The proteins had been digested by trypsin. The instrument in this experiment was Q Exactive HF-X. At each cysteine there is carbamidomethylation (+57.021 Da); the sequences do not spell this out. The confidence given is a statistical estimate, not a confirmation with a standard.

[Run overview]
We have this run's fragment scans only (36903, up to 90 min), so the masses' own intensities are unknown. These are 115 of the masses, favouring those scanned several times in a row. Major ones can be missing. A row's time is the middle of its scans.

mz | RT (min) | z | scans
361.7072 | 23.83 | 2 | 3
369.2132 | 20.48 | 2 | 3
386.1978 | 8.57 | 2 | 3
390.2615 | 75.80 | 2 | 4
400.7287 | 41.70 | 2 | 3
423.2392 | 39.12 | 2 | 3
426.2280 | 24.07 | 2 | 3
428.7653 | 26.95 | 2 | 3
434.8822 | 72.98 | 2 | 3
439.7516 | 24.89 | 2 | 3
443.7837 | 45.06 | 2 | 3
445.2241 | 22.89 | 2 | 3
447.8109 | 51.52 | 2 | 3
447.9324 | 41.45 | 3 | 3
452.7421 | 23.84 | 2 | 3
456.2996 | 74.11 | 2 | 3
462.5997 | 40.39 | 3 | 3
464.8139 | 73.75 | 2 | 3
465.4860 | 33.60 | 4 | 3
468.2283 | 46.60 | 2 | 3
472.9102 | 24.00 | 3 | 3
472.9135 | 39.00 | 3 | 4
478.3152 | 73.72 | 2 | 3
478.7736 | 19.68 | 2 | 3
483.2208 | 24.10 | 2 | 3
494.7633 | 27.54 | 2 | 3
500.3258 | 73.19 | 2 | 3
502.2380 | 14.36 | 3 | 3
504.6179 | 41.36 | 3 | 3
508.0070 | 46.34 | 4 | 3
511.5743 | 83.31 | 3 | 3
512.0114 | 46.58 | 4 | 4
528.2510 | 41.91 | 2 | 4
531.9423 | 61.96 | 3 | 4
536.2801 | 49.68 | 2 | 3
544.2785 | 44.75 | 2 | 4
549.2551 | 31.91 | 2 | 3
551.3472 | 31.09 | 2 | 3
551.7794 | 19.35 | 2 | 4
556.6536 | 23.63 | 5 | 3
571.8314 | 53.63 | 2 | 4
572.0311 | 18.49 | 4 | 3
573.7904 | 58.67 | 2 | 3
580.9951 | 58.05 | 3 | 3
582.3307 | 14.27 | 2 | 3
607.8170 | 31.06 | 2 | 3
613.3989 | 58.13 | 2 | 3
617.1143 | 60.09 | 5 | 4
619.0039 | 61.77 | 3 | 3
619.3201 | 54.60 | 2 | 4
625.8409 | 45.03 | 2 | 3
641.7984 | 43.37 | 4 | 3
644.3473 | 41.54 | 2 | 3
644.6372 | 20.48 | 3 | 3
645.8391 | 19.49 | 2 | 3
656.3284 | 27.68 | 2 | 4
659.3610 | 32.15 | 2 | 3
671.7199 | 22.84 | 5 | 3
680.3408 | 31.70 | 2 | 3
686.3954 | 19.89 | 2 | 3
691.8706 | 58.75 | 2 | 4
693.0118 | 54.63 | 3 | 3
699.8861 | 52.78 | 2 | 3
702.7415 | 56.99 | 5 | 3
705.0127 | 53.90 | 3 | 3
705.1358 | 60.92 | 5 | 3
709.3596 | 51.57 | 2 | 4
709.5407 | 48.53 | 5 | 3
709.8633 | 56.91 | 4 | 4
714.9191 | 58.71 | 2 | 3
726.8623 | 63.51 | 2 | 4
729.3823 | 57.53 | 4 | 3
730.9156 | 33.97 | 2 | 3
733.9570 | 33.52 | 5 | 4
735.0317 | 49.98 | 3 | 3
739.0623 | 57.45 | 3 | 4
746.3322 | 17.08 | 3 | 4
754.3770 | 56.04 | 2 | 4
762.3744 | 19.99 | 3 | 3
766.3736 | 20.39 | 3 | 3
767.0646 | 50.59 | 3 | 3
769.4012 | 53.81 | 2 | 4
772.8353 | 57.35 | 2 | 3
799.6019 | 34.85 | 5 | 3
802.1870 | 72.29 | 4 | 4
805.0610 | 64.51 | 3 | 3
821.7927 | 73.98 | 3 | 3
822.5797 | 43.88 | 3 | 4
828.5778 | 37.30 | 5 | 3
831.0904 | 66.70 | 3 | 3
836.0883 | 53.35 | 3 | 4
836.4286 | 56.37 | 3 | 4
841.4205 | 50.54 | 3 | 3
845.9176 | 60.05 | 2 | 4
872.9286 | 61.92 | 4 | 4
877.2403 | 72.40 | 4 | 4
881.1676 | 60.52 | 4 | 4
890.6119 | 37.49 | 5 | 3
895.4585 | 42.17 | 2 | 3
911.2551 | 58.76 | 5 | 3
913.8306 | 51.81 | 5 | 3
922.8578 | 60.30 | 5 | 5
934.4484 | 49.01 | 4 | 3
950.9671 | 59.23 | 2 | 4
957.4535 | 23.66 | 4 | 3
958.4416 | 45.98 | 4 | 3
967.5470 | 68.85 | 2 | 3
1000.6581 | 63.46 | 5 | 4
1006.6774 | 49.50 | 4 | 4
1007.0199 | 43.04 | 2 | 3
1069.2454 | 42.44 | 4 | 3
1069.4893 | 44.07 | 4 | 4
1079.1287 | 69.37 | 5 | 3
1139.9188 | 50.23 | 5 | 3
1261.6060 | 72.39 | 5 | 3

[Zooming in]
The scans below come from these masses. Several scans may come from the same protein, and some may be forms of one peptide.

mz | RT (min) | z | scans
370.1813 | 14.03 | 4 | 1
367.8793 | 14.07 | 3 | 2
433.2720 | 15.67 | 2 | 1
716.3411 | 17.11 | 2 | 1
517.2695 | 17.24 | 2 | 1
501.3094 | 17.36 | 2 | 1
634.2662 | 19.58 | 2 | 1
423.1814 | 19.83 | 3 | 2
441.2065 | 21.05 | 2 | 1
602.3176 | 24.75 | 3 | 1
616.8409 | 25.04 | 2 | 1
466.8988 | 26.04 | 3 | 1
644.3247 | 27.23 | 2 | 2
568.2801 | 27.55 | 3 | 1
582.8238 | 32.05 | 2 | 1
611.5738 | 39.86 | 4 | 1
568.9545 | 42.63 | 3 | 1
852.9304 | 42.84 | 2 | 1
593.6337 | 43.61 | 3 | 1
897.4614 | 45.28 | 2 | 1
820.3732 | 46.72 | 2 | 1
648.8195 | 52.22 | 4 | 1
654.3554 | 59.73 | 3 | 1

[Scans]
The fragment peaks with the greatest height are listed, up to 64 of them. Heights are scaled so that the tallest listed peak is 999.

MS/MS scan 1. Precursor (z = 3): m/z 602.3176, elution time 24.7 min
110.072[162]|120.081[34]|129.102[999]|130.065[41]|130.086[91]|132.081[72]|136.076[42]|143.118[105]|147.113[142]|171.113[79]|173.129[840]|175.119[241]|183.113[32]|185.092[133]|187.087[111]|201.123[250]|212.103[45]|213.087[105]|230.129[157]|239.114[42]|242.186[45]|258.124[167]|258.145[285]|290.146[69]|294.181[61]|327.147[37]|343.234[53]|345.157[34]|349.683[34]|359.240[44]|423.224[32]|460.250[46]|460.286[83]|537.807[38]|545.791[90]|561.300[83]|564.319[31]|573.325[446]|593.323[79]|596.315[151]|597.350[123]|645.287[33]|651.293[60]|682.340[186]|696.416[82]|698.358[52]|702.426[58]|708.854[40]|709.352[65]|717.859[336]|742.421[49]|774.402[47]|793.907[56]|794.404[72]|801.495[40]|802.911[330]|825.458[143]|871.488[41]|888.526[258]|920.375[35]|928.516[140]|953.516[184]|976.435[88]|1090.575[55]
Top candidate: SLGLAGDTHQEVHTALR
Probability: 0.99
Peak annotations: 110.072 = imm H, 143.118 = internal LG-CO, 171.113 = internal LG, 173.129 = a2, 175.119 = y1, 183.113 = b2-H2O, 201.123 = b2, 239.114 = internal TH, 258.145 = b3, 359.240 = y3, 460.286 = y4, 545.791 = y9++, 596.315 = y10++, 597.350 = y5, 682.340 = y12++, 696.416 = y6, 708.854 = y13-H2O++, 709.352 = y13-H2O++ isotope, 717.859 = y13++, 774.402 = y14++, 793.907 = y15-H2O++, 794.404 = y15-NH3++, 802.911 = y15++, 825.458 = y7, 953.516 = y8, 1090.575 = y9

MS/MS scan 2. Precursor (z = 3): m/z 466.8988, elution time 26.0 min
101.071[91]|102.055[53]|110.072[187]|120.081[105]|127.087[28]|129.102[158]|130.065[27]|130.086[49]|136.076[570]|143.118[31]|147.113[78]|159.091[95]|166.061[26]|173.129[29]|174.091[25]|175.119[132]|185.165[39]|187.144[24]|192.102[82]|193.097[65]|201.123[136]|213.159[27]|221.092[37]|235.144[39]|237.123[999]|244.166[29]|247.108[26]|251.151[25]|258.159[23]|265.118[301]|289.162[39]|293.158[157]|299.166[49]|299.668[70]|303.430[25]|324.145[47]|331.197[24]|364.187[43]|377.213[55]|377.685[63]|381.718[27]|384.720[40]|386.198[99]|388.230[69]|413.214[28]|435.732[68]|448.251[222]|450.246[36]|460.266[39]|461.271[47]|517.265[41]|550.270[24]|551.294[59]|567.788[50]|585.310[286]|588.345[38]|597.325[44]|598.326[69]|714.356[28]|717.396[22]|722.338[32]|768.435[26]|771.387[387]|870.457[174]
Top candidate: TYTYVWHATTR
Probability: 0.99
Peak annotations: 110.072 = imm H, 136.076 = imm Y, 159.091 = imm W, 175.119 = y1, 237.123 = a2, 247.108 = b2-H2O, 258.159 = y2-H2O, 265.118 = b2, 293.158 = y5++, 324.145 = internal WH, 364.187 = internal TYV, 377.213 = y3, 377.685 = y6-NH3++, 386.198 = y6++, 435.732 = y7++, 448.251 = y4, 517.265 = y8++, 567.788 = y9++, 585.310 = y5, 771.387 = y6, 870.457 = y7

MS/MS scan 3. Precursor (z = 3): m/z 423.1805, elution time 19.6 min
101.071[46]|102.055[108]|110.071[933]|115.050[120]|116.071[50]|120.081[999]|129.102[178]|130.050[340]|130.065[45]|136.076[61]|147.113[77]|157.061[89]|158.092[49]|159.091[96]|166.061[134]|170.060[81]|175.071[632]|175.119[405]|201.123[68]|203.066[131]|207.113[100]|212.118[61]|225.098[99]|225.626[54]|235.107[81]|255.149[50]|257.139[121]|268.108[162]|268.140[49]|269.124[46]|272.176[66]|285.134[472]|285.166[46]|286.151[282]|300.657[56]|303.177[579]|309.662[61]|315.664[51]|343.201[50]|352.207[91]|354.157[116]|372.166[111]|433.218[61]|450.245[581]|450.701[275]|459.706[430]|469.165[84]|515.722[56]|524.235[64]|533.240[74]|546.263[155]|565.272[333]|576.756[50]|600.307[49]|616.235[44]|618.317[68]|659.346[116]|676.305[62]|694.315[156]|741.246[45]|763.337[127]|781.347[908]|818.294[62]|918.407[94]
Top candidate: DSFHSEDFQR
Probability: 0.99
Peak annotations: 101.071 = imm Q, 102.055 = imm E, 110.071 = imm H, 120.081 = imm F, 158.092 = y1-NH3, 175.071 = a2, 175.119 = y1, 203.066 = b2, 207.113 = internal SF-CO, 225.098 = internal HS, 225.626 = y3++, 235.107 = internal SF, 257.139 = internal FH-CO, 285.134 = internal FH, 285.166 = y2-H2O, 286.151 = y2-NH3, 303.177 = y2, 354.157 = internal SFH-H2O, 372.166 = internal SFH, 433.218 = y3-NH3, 450.245 = y3, 450.701 = y7-H2O++, 459.706 = y7++, 469.165 = internal HSED, 524.235 = y8-H2O++, 533.240 = y8++, 565.272 = y4, 576.756 = y9++, 676.305 = y5-H2O, 694.315 = y5, 763.337 = y6-H2O, 781.347 = y6, 818.294 = b7, 918.407 = y7

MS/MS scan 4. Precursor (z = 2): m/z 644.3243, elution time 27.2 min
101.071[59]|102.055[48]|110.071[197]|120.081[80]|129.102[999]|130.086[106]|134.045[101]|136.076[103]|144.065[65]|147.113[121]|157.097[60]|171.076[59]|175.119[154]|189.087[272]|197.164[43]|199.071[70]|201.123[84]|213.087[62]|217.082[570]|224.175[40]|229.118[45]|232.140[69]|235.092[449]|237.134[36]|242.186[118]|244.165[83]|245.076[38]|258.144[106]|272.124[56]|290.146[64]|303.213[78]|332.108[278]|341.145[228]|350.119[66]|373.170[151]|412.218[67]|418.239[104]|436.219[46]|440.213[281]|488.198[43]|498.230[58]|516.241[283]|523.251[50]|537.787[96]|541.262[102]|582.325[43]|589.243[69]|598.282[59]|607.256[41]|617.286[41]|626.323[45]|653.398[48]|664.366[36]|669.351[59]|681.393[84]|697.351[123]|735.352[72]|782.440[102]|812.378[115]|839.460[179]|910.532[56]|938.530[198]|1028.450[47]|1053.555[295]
Top candidate: KLPDQVTGVDTD
Probability: 0.99
Peak annotations: 101.071 = imm Q, 134.045 = y1, 217.082 = y2-H2O, 224.175 = b2-H2O, 235.092 = y2, 242.186 = b2, 258.144 = internal VTG, 272.124 = internal GVD, 332.108 = y3-H2O, 341.145 = internal PDQ, 350.119 = y3, 373.170 = internal TGVD, 440.213 = internal PDQV, 488.198 = y5-H2O, 541.262 = internal PDQVT, 582.325 = b5, 589.243 = y6-H2O, 598.282 = internal PDQVTG, 607.256 = y6, 653.398 = a6, 664.366 = b6-NH3, 681.393 = b6, 782.440 = b7, 839.460 = b8, 910.532 = a9, 938.530 = b9, 1028.450 = y10-H2O, 1053.555 = b10

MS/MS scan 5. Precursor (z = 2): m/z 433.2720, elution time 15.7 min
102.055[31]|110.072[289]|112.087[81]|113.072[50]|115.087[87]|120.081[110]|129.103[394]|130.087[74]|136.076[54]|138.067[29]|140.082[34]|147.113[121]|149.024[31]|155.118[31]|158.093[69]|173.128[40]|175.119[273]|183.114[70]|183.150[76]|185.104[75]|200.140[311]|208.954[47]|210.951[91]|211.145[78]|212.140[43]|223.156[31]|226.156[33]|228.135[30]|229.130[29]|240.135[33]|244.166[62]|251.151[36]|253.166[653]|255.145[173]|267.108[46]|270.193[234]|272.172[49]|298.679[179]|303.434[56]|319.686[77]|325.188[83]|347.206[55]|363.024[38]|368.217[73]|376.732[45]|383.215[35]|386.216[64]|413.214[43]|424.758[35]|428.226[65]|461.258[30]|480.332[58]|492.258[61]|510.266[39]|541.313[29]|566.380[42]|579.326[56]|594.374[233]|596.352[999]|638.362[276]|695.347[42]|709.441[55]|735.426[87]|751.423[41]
Top candidate: IRPINPR
Probability: 0.98
Peak annotations: 112.087 = imm R-NH3, 158.093 = y1-NH3, 175.119 = y1, 183.150 = internal PI-CO, 200.140 = internal IN-CO, 211.145 = internal PI, 228.135 = internal IN, 253.166 = b2-NH3, 255.145 = y2-NH3, 270.193 = b2, 272.172 = y2, 298.679 = y5++, 325.188 = internal PIN, 368.217 = y6-NH3++, 376.732 = y6++, 386.216 = y3, 424.758 = precursor-NH3++, 480.332 = b4, 566.380 = a5, 579.326 = y5-NH3, 594.374 = b5, 596.352 = y5, 735.426 = y6-NH3

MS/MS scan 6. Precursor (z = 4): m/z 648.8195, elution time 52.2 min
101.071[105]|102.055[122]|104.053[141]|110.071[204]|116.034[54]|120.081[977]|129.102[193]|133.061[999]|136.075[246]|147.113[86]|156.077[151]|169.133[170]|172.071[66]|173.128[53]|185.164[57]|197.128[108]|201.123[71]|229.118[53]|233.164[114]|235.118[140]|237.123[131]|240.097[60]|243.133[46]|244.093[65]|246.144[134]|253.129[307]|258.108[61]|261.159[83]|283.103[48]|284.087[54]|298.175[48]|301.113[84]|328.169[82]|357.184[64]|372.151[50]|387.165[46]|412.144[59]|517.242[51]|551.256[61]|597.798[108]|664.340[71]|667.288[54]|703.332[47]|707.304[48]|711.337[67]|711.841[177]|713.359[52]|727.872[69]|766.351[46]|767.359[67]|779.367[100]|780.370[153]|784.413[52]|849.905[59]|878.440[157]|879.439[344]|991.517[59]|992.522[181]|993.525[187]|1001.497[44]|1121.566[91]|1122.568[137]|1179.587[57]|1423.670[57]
Top candidate: MPVTYDNGFLFIHTDKPVYTPH
Probability: 0.90
Peak annotations: 104.053 = imm M, 110.071 = imm H, 120.081 = imm F, 136.075 = imm Y, 156.077 = y1, 235.118 = y2-H2O, 253.129 = y2, 298.175 = internal PVT, 328.169 = b3, 357.184 = y6++, 517.242 = y4, 597.798 = y10++, 707.304 = b6, 713.359 = y6, 727.872 = y12++, 784.413 = y13++

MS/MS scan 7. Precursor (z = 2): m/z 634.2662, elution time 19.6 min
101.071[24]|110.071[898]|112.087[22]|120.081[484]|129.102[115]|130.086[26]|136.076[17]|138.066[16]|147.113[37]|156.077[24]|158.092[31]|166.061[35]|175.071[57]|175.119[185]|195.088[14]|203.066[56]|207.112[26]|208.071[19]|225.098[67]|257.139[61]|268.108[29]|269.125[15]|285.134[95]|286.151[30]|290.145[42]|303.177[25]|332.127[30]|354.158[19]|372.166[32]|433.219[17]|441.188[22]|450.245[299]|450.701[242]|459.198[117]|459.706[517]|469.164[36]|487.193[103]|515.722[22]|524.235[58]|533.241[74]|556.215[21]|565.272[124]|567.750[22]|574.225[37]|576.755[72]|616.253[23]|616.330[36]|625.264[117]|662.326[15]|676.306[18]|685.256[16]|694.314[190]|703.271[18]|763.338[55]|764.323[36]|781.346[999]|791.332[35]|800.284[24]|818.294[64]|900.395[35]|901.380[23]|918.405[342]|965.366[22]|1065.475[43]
Same neutral mass as scan 3, at another charge and at about the same time. The peaks in common include that scan's y3, y4, y5, y6, y7, y7++, y8++ and y9++.
Top candidate: DSFHSEDFQR
Probability: 0.90
Peak annotations: 101.071 = imm Q, 110.071 = imm H, 112.087 = imm R-NH3, 120.081 = imm F, 158.092 = y1-NH3, 175.071 = a2, 175.119 = y1, 203.066 = b2, 225.098 = internal HS, 257.139 = internal FH-CO, 285.134 = internal FH, 286.151 = y2-NH3, 303.177 = y2, 332.127 = b3-H2O, 354.158 = internal SFH-H2O, 372.166 = internal SFH, 433.219 = y3-NH3, 450.245 = y3, 450.701 = y7-H2O++, 459.198 = a4, 459.706 = y7++, 469.164 = internal HSED, 487.193 = b4, 524.235 = y8-H2O++, 533.241 = y8++, 556.215 = b5-H2O, 565.272 = y4, 567.750 = y9-H2O++, 574.225 = b5, 576.755 = y9++, 625.264 = precursor-H2O++, 676.306 = y5-H2O, 685.256 = b6-H2O, 694.314 = y5, 703.271 = b6, 763.338 = y6-H2O, 764.323 = y6-NH3, 781.346 = y6, 800.284 = b7-H2O, 818.294 = b7, 900.395 = y7-H2O, 901.380 = y7-NH3, 918.405 = y7, 965.366 = b8, 1065.475 = y8

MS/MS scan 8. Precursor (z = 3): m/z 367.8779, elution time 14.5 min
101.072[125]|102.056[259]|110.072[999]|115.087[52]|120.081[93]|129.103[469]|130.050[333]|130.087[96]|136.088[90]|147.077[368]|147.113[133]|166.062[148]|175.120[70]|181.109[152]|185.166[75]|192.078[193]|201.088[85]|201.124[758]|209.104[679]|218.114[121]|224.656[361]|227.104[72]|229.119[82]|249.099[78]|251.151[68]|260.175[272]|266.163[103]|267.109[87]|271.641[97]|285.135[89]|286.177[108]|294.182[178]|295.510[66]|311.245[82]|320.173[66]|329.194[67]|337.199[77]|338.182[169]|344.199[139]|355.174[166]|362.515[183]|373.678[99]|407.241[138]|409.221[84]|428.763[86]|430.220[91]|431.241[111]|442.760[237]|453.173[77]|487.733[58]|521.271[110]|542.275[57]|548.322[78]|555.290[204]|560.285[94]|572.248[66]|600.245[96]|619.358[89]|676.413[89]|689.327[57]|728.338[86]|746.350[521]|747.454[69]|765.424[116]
Top candidate: AHKPLSIHAQ
Probability: 0.99
Peak annotations: 101.072 = imm Q, 110.072 = imm H, 130.050 = y1-NH3, 147.077 = y1, 181.109 = a2, 201.088 = y2-NH3, 209.104 = b2, 218.114 = y2, 320.173 = b3-NH3, 337.199 = b3, 338.182 = internal SIH, 344.199 = y9+++, 355.174 = y3, 409.221 = internal SIHA, 442.760 = b8++, 548.322 = internal PLSIH, 555.290 = y5, 619.358 = internal PLSIHA, 747.454 = b7, 765.424 = y7

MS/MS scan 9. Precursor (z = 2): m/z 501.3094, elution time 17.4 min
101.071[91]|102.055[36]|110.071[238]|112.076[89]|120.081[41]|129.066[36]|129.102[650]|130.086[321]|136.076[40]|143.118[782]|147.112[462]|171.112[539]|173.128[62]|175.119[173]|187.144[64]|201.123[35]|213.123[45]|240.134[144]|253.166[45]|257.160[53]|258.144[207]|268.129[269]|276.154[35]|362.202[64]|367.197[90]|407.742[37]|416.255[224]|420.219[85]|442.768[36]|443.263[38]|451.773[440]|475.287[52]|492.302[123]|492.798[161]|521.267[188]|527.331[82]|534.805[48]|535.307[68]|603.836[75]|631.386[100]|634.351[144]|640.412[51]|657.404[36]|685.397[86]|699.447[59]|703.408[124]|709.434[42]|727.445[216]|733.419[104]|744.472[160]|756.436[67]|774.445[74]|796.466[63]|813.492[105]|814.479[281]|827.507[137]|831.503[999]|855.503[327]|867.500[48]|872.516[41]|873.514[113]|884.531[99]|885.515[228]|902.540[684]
Top candidate: AVSLRLSQK
Probability: 0.75
Peak annotations: 101.071 = imm Q, 129.102 = y1-H2O, 130.086 = y1-NH3, 143.118 = a2, 147.112 = y1, 171.112 = b2, 173.128 = internal SL-CO, 201.123 = internal SL, 240.134 = b3-H2O, 257.160 = y2-H2O, 258.144 = b3, 362.202 = y3, 407.742 = y7-NH3++, 416.255 = y7++, 475.287 = y4, 492.302 = precursor-H2O++, 492.798 = precursor-NH3++, 527.331 = b5, 631.386 = y5, 640.412 = b6, 699.447 = a7, 709.434 = b7-H2O, 727.445 = b7, 744.472 = y6, 813.492 = y7-H2O, 814.479 = y7-NH3, 827.507 = a8, 831.503 = y7, 855.503 = b8

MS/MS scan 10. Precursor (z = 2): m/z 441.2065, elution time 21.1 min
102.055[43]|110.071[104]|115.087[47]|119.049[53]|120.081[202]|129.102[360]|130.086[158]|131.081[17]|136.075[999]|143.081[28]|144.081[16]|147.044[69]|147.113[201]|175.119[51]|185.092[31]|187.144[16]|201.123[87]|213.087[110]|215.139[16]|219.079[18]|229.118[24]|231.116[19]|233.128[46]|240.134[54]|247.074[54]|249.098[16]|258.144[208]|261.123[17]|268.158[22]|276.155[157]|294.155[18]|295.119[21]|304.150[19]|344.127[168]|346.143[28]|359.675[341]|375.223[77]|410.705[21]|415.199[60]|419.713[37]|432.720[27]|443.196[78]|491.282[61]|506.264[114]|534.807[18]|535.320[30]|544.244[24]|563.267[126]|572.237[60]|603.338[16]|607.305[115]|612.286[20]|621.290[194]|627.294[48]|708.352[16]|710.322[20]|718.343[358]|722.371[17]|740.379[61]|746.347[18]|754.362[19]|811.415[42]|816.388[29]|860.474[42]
Top candidate: YPDMVEK
Probability: 0.99
Peak annotations: 102.055 = imm E, 129.102 = y1-H2O, 130.086 = y1-NH3, 136.075 = imm Y, 147.113 = y1, 185.092 = internal PD-CO, 201.123 = internal VE-CO, 213.087 = internal PD, 219.079 = internal DM-CO, 229.118 = internal VE, 231.116 = internal MV, 233.128 = a2, 247.074 = internal DM, 258.144 = y2-H2O, 261.123 = b2, 276.155 = y2, 344.127 = internal PDM, 346.143 = internal DMV, 359.675 = y6++, 375.223 = y3, 443.196 = internal PDMV, 506.264 = y4, 572.237 = internal PDMVE, 621.290 = y5, 718.343 = y6

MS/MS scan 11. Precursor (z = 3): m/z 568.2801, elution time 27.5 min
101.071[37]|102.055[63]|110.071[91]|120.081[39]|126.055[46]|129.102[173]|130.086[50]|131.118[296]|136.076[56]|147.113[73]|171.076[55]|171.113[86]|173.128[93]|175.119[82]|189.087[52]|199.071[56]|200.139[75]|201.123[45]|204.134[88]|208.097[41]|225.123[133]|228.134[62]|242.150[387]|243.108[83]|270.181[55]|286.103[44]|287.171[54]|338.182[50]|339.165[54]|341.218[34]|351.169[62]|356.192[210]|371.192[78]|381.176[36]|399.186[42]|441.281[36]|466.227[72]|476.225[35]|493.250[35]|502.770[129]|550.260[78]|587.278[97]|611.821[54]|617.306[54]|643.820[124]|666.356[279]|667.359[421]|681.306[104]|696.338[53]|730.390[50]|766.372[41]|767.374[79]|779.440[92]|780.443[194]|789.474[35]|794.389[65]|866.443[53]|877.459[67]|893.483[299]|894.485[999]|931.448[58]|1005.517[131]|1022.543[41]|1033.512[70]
Top candidate: ESSLLNQHICAVM[Oxidation]GK
Probability: 0.99
Peak annotations: 101.071 = imm Q, 102.055 = a1, 110.071 = imm H, 129.102 = y1-H2O, 130.086 = y1-NH3, 147.113 = y1, 189.087 = a2, 199.071 = b2-H2O, 204.134 = y2, 286.103 = b3-H2O, 287.171 = y3-CH4SO, 341.218 = internal LLN, 351.169 = y3, 356.192 = internal LNQ, 399.186 = b4-H2O, 466.227 = y8++, 493.250 = internal LNQH, 587.278 = y10++, 611.821 = y11-CH4SO++, 617.306 = y6-CH4SO, 643.820 = y11++, 681.306 = y6, 730.390 = y7-CH4SO, 794.389 = y7, 931.448 = y8

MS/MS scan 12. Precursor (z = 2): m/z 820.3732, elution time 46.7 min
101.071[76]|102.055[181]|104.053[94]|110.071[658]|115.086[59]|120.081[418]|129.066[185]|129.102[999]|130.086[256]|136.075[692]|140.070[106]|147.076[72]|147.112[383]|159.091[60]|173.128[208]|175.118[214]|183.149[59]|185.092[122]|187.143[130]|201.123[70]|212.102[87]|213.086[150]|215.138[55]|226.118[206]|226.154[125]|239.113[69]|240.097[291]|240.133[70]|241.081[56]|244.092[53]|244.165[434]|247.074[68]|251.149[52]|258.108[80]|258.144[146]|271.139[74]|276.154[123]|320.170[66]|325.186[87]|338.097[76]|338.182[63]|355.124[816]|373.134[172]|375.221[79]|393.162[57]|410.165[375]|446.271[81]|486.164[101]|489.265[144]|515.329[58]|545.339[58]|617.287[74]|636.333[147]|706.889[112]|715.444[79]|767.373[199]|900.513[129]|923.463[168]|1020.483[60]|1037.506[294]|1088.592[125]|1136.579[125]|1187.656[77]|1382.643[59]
Top candidate: EQDMVNGVMFNVEK
Probability: 0.99
Peak annotations: 101.071 = imm Q, 102.055 = a1, 104.053 = imm M, 120.081 = imm F, 129.102 = y1-H2O, 130.086 = y1-NH3, 147.112 = y1, 240.097 = b2-H2O, 241.081 = b2-NH3, 258.108 = b2, 258.144 = y2-H2O, 271.139 = internal VNG, 276.154 = y2, 355.124 = b3-H2O, 373.134 = b3, 375.221 = y3, 486.164 = b4-H2O, 489.265 = y4, 636.333 = y5, 767.373 = y6, 923.463 = y8, 1020.483 = y9-NH3, 1037.506 = y9, 1136.579 = y10, 1382.643 = y12

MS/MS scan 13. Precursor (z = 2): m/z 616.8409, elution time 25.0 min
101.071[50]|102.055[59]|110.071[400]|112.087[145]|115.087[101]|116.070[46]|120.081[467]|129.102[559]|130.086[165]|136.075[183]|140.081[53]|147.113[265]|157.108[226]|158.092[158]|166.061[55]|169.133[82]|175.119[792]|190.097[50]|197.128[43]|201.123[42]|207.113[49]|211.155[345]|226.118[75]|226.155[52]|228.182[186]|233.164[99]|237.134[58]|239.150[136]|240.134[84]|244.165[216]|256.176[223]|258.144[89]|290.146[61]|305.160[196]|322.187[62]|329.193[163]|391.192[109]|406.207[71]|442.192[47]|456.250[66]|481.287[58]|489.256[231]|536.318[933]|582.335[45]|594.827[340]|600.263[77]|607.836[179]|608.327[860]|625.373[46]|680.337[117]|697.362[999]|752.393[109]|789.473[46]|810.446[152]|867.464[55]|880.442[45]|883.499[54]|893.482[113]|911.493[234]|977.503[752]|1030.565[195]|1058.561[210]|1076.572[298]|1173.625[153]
Top candidate: RVPQTDLTFR
Probability: 0.99
Peak annotations: 101.071 = imm Q, 112.087 = imm R-NH3, 120.081 = imm F, 157.108 = y1-H2O, 158.092 = y1-NH3, 169.133 = internal VP-CO, 175.119 = y1, 197.128 = internal VP, 226.118 = internal PQ, 228.182 = a2, 239.150 = b2-NH3, 256.176 = b2, 305.160 = y2-NH3, 322.187 = y2, 406.207 = y3-NH3, 442.192 = internal PQTD, 456.250 = b8++, 481.287 = b4, 489.256 = y8++, 536.318 = y4, 582.335 = b5, 607.836 = precursor-H2O++, 608.327 = precursor-NH3++, 680.337 = b6-NH3, 697.362 = b6, 752.393 = y6, 810.446 = b7, 883.499 = a8, 893.482 = b8-H2O, 911.493 = b8, 977.503 = y8, 1030.565 = a9, 1058.561 = b9, 1076.572 = y9

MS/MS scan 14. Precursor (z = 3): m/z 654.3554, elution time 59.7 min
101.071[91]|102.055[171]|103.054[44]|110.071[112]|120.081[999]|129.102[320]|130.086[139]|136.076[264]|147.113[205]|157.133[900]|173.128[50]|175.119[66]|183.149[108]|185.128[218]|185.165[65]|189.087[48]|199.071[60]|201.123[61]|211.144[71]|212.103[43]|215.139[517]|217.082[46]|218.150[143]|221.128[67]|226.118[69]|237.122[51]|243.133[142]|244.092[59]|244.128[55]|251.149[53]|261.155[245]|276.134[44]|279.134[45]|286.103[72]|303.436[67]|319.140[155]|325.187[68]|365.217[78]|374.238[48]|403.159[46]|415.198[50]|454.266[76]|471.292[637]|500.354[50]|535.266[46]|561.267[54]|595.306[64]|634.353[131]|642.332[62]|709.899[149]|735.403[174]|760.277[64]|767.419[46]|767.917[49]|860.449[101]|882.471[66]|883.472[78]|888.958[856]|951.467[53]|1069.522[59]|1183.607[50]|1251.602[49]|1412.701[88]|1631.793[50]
Top candidate: IENGFLSKSTFTYPLNK as its M+2 isotope
Probability: 0.85
Peak annotations: 102.055 = imm E, 120.081 = imm F, 129.102 = y1-H2O, 130.086 = y1-NH3, 136.076 = imm Y, 147.113 = y1, 173.128 = internal LS-CO, 183.149 = internal PL-CO, 189.087 = internal ST, 201.123 = internal LS, 211.144 = internal PL, 215.139 = a2, 243.133 = b2, 244.092 = internal EN, 244.128 = y2-NH3, 261.155 = y2, 319.140 = internal NGF, 325.187 = internal PLN, 374.238 = y3, 454.266 = y4-NH3, 471.292 = y4, 561.267 = b5, 634.353 = y5, 735.403 = y6, 882.471 = y7, 883.472 = y7 isotope

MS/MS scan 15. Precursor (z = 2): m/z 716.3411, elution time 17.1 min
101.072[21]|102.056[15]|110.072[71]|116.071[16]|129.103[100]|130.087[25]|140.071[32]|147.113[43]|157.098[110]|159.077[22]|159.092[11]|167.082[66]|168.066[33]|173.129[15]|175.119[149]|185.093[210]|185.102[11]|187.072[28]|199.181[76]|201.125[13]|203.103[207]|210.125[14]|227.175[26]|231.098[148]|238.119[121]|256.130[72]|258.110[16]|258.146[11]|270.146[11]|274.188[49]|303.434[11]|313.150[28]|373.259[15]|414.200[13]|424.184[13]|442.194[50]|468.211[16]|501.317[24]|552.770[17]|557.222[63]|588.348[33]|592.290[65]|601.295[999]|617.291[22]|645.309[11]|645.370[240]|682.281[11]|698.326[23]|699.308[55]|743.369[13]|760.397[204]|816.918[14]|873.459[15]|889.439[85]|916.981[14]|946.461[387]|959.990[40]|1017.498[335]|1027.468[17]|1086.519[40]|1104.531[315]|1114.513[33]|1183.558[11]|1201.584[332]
Top candidate: TEPSAGEDGSQVVR
Probability: 0.99
Peak annotations: 101.072 = imm Q, 102.056 = imm E, 157.098 = internal PS-CO, 159.077 = internal SA, 167.082 = internal PS-H2O, 175.119 = y1, 185.093 = internal PS, 187.072 = internal GE, 203.103 = a2, 231.098 = b2, 238.119 = internal PSA-H2O, 256.130 = internal PSA, 258.110 = internal AGE, 274.188 = y2, 313.150 = internal PSAG, 373.259 = y3, 442.194 = internal PSAGE, 468.211 = b5-H2O, 501.317 = y4, 552.770 = y11++, 557.222 = internal PSAGED, 588.348 = y5, 592.290 = y12-H2O++, 601.295 = y12++, 645.370 = y6, 743.369 = y7-NH3, 760.397 = y7, 889.439 = y8, 946.461 = y9, 1017.498 = y10, 1086.519 = y11-H2O, 1104.531 = y11, 1201.584 = y12

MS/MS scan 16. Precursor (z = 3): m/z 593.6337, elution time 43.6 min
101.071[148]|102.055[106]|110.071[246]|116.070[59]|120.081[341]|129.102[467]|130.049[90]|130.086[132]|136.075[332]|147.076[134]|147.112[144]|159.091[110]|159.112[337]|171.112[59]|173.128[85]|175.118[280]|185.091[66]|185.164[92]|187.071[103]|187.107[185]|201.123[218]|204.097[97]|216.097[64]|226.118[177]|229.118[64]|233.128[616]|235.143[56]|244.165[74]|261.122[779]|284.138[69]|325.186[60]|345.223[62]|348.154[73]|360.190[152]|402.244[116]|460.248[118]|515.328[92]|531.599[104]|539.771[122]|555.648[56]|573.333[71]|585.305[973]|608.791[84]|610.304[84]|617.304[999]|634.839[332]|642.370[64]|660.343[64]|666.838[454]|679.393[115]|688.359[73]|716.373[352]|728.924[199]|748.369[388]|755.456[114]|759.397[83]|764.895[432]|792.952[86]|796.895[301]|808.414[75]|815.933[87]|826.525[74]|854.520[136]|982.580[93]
Top candidate: VSPYVPWIEETM[Oxidation]RR
Probability: 0.25
Also possible: VSPYVPW[Oxidation]IEETMRR (0.15)
Peak annotations for the leading candidate: 102.055 = imm E, 136.075 = imm Y, 159.091 = imm W, 159.112 = a2, 175.118 = y1, 187.107 = b2, 348.154 = internal SPY, 360.190 = internal PYV, 531.599 = y12+++, 585.305 = y9-CH4SO++, 608.791 = y9-NH3++, 617.304 = y9++, 634.839 = y10-CH4SO++, 666.838 = y10++, 716.373 = y11-CH4SO++, 748.369 = y11++, 764.895 = y12-CH4SO++, 796.895 = y12++

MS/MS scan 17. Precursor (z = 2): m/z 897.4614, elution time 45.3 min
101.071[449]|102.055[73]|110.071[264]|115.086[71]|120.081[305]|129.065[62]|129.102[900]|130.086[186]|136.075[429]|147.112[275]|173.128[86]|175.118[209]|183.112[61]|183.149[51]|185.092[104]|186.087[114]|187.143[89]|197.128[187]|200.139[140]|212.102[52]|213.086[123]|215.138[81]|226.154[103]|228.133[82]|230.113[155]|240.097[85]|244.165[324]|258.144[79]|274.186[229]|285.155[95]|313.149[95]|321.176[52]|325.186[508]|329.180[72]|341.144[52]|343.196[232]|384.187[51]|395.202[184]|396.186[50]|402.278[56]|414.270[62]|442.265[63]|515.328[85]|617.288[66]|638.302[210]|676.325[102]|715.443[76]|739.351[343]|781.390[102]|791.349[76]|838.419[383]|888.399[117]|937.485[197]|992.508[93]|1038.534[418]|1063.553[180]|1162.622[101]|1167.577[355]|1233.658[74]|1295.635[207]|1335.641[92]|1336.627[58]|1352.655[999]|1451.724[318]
Top candidate: LTQVGQETVVTGWGYR
Probability: 0.99
Peak annotations: 101.071 = imm Q, 102.055 = imm E, 136.075 = imm Y, 175.118 = y1, 186.087 = internal GQ, 187.143 = a2, 197.128 = b2-H2O, 200.139 = internal QV-CO, 212.102 = internal TQ-H2O, 215.138 = b2, 228.133 = internal QV, 230.113 = internal TQ, 258.144 = internal VTG, 285.155 = internal QVG, 325.186 = b3-H2O, 329.180 = internal TQV, 343.196 = b3, 395.202 = y3, 414.270 = a4, 442.265 = b4, 638.302 = y5, 739.351 = y6, 781.390 = y14-H2O++, 838.419 = y7, 937.485 = y8, 1038.534 = y9, 1167.577 = y10, 1295.635 = y11, 1335.641 = y12-NH3, 1352.655 = y12, 1451.724 = y13

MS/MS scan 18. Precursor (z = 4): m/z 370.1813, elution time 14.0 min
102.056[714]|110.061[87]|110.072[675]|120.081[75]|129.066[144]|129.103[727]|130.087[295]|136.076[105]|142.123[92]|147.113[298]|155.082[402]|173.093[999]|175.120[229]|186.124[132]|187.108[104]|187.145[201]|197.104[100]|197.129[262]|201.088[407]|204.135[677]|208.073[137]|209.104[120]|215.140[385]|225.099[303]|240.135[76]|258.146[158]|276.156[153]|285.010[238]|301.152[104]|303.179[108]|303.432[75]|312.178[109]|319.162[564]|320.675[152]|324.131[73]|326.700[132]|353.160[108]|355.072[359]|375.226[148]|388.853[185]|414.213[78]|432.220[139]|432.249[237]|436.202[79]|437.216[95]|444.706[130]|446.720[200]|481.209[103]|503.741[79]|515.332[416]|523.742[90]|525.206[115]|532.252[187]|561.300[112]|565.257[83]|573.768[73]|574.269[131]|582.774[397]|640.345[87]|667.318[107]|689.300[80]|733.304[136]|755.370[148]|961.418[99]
Top candidate: AEITGNHDAHLN[Deamidated]GK
Probability: 0.99
Peak annotations: 102.056 = imm E, 110.072 = imm H, 129.103 = y1-H2O, 130.087 = y1-NH3, 147.113 = y1, 173.093 = a2, 186.124 = y2-H2O, 187.108 = y2-NH3, 187.145 = internal IT-CO, 197.129 = internal IT-H2O, 201.088 = b2, 204.135 = y2, 209.104 = internal AH, 215.140 = internal IT, 301.152 = y3-H2O, 319.162 = y3, 320.675 = y6++, 324.131 = internal HDA, 388.853 = y11+++, 432.249 = y4, 437.216 = internal DAHL, 446.720 = y8++, 503.741 = y9++, 523.742 = b10++, 532.252 = y10++, 573.768 = y11-H2O++, 574.269 = y11-NH3++, 582.774 = y11++, 640.345 = y6, 755.370 = y7

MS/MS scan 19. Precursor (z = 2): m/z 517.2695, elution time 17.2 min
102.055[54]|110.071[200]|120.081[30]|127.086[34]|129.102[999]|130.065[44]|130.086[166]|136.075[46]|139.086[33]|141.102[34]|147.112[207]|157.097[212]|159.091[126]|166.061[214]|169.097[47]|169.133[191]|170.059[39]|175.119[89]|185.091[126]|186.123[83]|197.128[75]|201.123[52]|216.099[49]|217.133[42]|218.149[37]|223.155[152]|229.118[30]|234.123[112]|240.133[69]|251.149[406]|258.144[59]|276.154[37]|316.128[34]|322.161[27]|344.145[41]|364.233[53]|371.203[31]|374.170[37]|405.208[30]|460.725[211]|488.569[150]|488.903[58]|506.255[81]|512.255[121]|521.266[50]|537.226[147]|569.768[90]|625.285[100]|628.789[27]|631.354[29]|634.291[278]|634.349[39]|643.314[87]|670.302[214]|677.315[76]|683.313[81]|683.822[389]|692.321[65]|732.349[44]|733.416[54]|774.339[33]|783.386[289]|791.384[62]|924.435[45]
Top candidate: IHIGSSYEK
Probability: 0.99
Peak annotations: 102.055 = imm E, 110.071 = imm H, 129.102 = y1-H2O, 130.086 = y1-NH3, 136.075 = imm Y, 147.112 = y1, 223.155 = a2, 251.149 = b2, 258.144 = y2-H2O, 276.154 = y2, 364.233 = b3, 460.725 = y8++, 670.302 = y6, 783.386 = y7

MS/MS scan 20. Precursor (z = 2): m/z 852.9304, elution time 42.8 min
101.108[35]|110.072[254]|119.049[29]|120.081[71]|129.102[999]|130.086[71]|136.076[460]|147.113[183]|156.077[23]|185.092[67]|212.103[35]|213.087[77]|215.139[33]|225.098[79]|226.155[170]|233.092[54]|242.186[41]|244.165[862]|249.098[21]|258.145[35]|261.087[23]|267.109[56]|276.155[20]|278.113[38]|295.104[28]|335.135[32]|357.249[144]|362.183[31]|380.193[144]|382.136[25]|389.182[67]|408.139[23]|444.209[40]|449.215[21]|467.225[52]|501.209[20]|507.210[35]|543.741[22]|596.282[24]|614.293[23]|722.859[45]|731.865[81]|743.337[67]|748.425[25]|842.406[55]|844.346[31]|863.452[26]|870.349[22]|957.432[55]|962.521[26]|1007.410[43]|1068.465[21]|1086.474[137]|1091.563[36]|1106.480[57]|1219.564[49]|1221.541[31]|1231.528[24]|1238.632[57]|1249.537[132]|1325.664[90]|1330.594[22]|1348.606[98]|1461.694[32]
Top candidate: IEHSFEVDEYVLPK
Probability: 0.99
Peak annotations: 101.108 = imm K, 110.072 = imm H, 120.081 = imm F, 129.102 = y1-H2O, 130.086 = y1-NH3, 136.076 = imm Y, 147.113 = y1, 215.139 = a2, 225.098 = internal HS, 226.155 = y2-H2O, 244.165 = y2, 249.098 = internal EH-H2O, 267.109 = internal EH, 357.249 = y3, 362.183 = b3-H2O, 380.193 = b3, 408.139 = internal DEY, 449.215 = b4-H2O, 467.225 = b4, 501.209 = internal EHSF, 507.210 = internal VDEY, 543.741 = b9++, 596.282 = b5-H2O, 614.293 = b5, 722.859 = y12-H2O++, 731.865 = y12++, 743.337 = b6, 748.425 = y6, 842.406 = b7, 863.452 = y7, 957.432 = b8, 962.521 = y8, 1068.465 = b9-H2O, 1086.474 = b9, 1091.563 = y9, 1221.541 = a10, 1231.528 = b10-H2O, 1238.632 = y10, 1249.537 = b10, 1325.664 = y11, 1330.594 = b11-H2O, 1348.606 = b11, 1461.694 = b12

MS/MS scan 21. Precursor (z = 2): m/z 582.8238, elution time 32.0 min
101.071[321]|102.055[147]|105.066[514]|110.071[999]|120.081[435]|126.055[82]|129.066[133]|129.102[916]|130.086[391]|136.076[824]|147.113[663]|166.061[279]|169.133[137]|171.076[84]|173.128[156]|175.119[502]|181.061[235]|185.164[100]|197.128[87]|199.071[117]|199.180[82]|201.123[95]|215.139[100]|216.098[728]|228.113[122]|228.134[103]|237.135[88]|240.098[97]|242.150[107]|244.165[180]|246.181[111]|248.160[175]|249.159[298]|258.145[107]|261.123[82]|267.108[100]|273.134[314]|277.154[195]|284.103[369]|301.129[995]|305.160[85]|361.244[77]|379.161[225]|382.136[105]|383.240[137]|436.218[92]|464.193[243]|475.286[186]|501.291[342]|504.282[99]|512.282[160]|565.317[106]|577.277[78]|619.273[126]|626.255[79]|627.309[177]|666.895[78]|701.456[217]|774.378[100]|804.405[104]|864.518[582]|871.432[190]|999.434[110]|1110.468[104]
Top candidate: YHYLINLTK
Probability: 0.99
Peak annotations: 110.071 = imm H, 129.102 = y1-H2O, 130.086 = y1-NH3, 136.076 = imm Y, 147.113 = y1, 197.128 = internal LT-H2O, 215.139 = internal LT, 228.134 = internal IN, 248.160 = y2, 249.159 = internal YL-CO, 273.134 = a2, 277.154 = internal YL, 301.129 = b2, 361.244 = y3, 464.193 = b3, 475.286 = y4, 501.291 = y8++, 504.282 = internal YLIN, 577.277 = b4, 701.456 = y6, 804.405 = b6, 864.518 = y7

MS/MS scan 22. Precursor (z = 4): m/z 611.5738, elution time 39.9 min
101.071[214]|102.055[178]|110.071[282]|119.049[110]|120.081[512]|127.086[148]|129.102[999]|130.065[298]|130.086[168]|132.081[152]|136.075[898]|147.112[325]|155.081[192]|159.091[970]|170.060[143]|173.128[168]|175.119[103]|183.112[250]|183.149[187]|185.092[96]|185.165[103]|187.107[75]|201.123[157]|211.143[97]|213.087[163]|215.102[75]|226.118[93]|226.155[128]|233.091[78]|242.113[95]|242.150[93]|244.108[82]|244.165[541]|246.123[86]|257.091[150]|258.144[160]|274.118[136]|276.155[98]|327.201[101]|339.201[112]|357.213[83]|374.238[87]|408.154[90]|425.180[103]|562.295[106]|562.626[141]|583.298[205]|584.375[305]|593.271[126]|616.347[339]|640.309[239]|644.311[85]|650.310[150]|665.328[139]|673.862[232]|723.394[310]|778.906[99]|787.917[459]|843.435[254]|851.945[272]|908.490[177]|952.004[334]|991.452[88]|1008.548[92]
Top candidate: WSGPLSLQEVDERPQHPLQVK
Probability: 0.99
Peak annotations: 101.071 = imm Q, 102.055 = imm E, 110.071 = imm H, 127.086 = internal GP-CO, 129.102 = y1-H2O, 130.086 = y1-NH3, 147.112 = y1, 155.081 = internal GP, 159.091 = imm W, 173.128 = internal LS-CO, 183.112 = internal LS-H2O, 183.149 = internal PL-CO, 187.107 = internal VD-CO, 201.123 = internal LS, 211.143 = internal PL, 215.102 = internal VD, 226.118 = internal PQ, 242.113 = internal SGP, 242.150 = internal LQ, 244.165 = y4++, 246.123 = a2, 274.118 = b2, 339.201 = internal PLQ, 357.213 = y3-NH3, 374.238 = y3, 584.375 = y5, 616.347 = y10++, 673.862 = y11++, 723.394 = y12++, 778.906 = y13-H2O++, 787.917 = y13++, 843.435 = y14-NH3++, 851.945 = y14++, 908.490 = y15++, 952.004 = y16++, 1008.548 = y17++

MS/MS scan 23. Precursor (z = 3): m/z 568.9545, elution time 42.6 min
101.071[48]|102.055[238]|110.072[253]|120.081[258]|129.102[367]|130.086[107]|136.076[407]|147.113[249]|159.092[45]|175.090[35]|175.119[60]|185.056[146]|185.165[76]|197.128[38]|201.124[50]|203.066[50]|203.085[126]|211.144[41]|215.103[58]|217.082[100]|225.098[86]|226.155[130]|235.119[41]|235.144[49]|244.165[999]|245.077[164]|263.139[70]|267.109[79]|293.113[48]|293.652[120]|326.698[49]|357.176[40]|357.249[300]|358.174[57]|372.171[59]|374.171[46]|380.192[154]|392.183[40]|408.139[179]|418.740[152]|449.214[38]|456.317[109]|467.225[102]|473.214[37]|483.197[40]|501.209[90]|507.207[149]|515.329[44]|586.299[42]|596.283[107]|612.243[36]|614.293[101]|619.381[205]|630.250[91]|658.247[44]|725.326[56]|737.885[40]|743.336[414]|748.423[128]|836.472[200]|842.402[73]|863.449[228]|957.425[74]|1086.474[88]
The same neutral mass as scan 20, in a different charge state and at about the same time. Shared peaks include that scan's b7, b8, b9, y1, y2, y3, y6 and y7.
Top candidate: IEHSFEVDEYVLPK
Probability: 0.99
Peak annotations: 102.055 = imm E, 110.072 = imm H, 120.081 = imm F, 129.102 = y1-H2O, 130.086 = y1-NH3, 136.076 = imm Y, 147.113 = y1, 211.144 = internal LP, 215.103 = internal VD, 217.082 = internal DE-CO, 225.098 = internal HS, 226.155 = y2-H2O, 235.144 = internal YV-CO, 244.165 = y2, 245.077 = internal DE, 263.139 = internal YV, 267.109 = internal EH, 293.113 = internal EY, 357.249 = y3, 372.171 = b6++, 374.171 = internal EYV-H2O, 380.192 = b3, 392.183 = internal EYV, 408.139 = internal DEY, 449.214 = b4-H2O, 456.317 = y4, 467.225 = b4, 501.209 = internal EHSF, 507.207 = internal VDEY, 586.299 = a5, 596.283 = b5-H2O, 614.293 = b5, 619.381 = y5, 725.326 = b6-H2O, 743.336 = b6, 748.423 = y6, 842.402 = b7, 863.449 = y7, 957.425 = b8, 1086.474 = b9

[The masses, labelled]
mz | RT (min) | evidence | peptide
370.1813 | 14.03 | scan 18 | AEITGNHDAHLN[Deamidated]GK
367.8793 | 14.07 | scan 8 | AHKPLSIHAQ
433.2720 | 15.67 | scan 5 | IRPINPR
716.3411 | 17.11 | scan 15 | TEPSAGEDGSQVVR
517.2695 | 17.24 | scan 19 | IHIGSSYEK
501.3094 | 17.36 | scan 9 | AVSLRLSQK (uncertain)
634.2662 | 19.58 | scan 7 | DSFHSEDFQR
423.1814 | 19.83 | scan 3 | DSFHSEDFQR
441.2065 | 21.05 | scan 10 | YPDMVEK
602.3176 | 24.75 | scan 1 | SLGLAGDTHQEVHTALR
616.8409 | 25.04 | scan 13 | RVPQTDLTFR
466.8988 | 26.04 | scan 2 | TYTYVWHATTR
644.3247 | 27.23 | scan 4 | KLPDQVTGVDTD
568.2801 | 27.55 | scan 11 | ESSLLNQHICAVM[Oxidation]GK
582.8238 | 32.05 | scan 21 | YHYLINLTK
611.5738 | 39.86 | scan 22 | WSGPLSLQEVDERPQHPLQVK
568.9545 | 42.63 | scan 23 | IEHSFEVDEYVLPK
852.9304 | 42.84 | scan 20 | IEHSFEVDEYVLPK
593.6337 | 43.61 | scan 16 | VSPYVPWIEETM[Oxidation]RR (only a guess)
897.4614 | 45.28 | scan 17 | LTQVGQETVVTGWGYR
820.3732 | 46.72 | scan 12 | EQDMVNGVMFNVEK
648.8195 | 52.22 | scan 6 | MPVTYDNGFLFIHTDKPVYTPH
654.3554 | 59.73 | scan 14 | IENGFLSKSTFTYPLNK as its M+2 isotope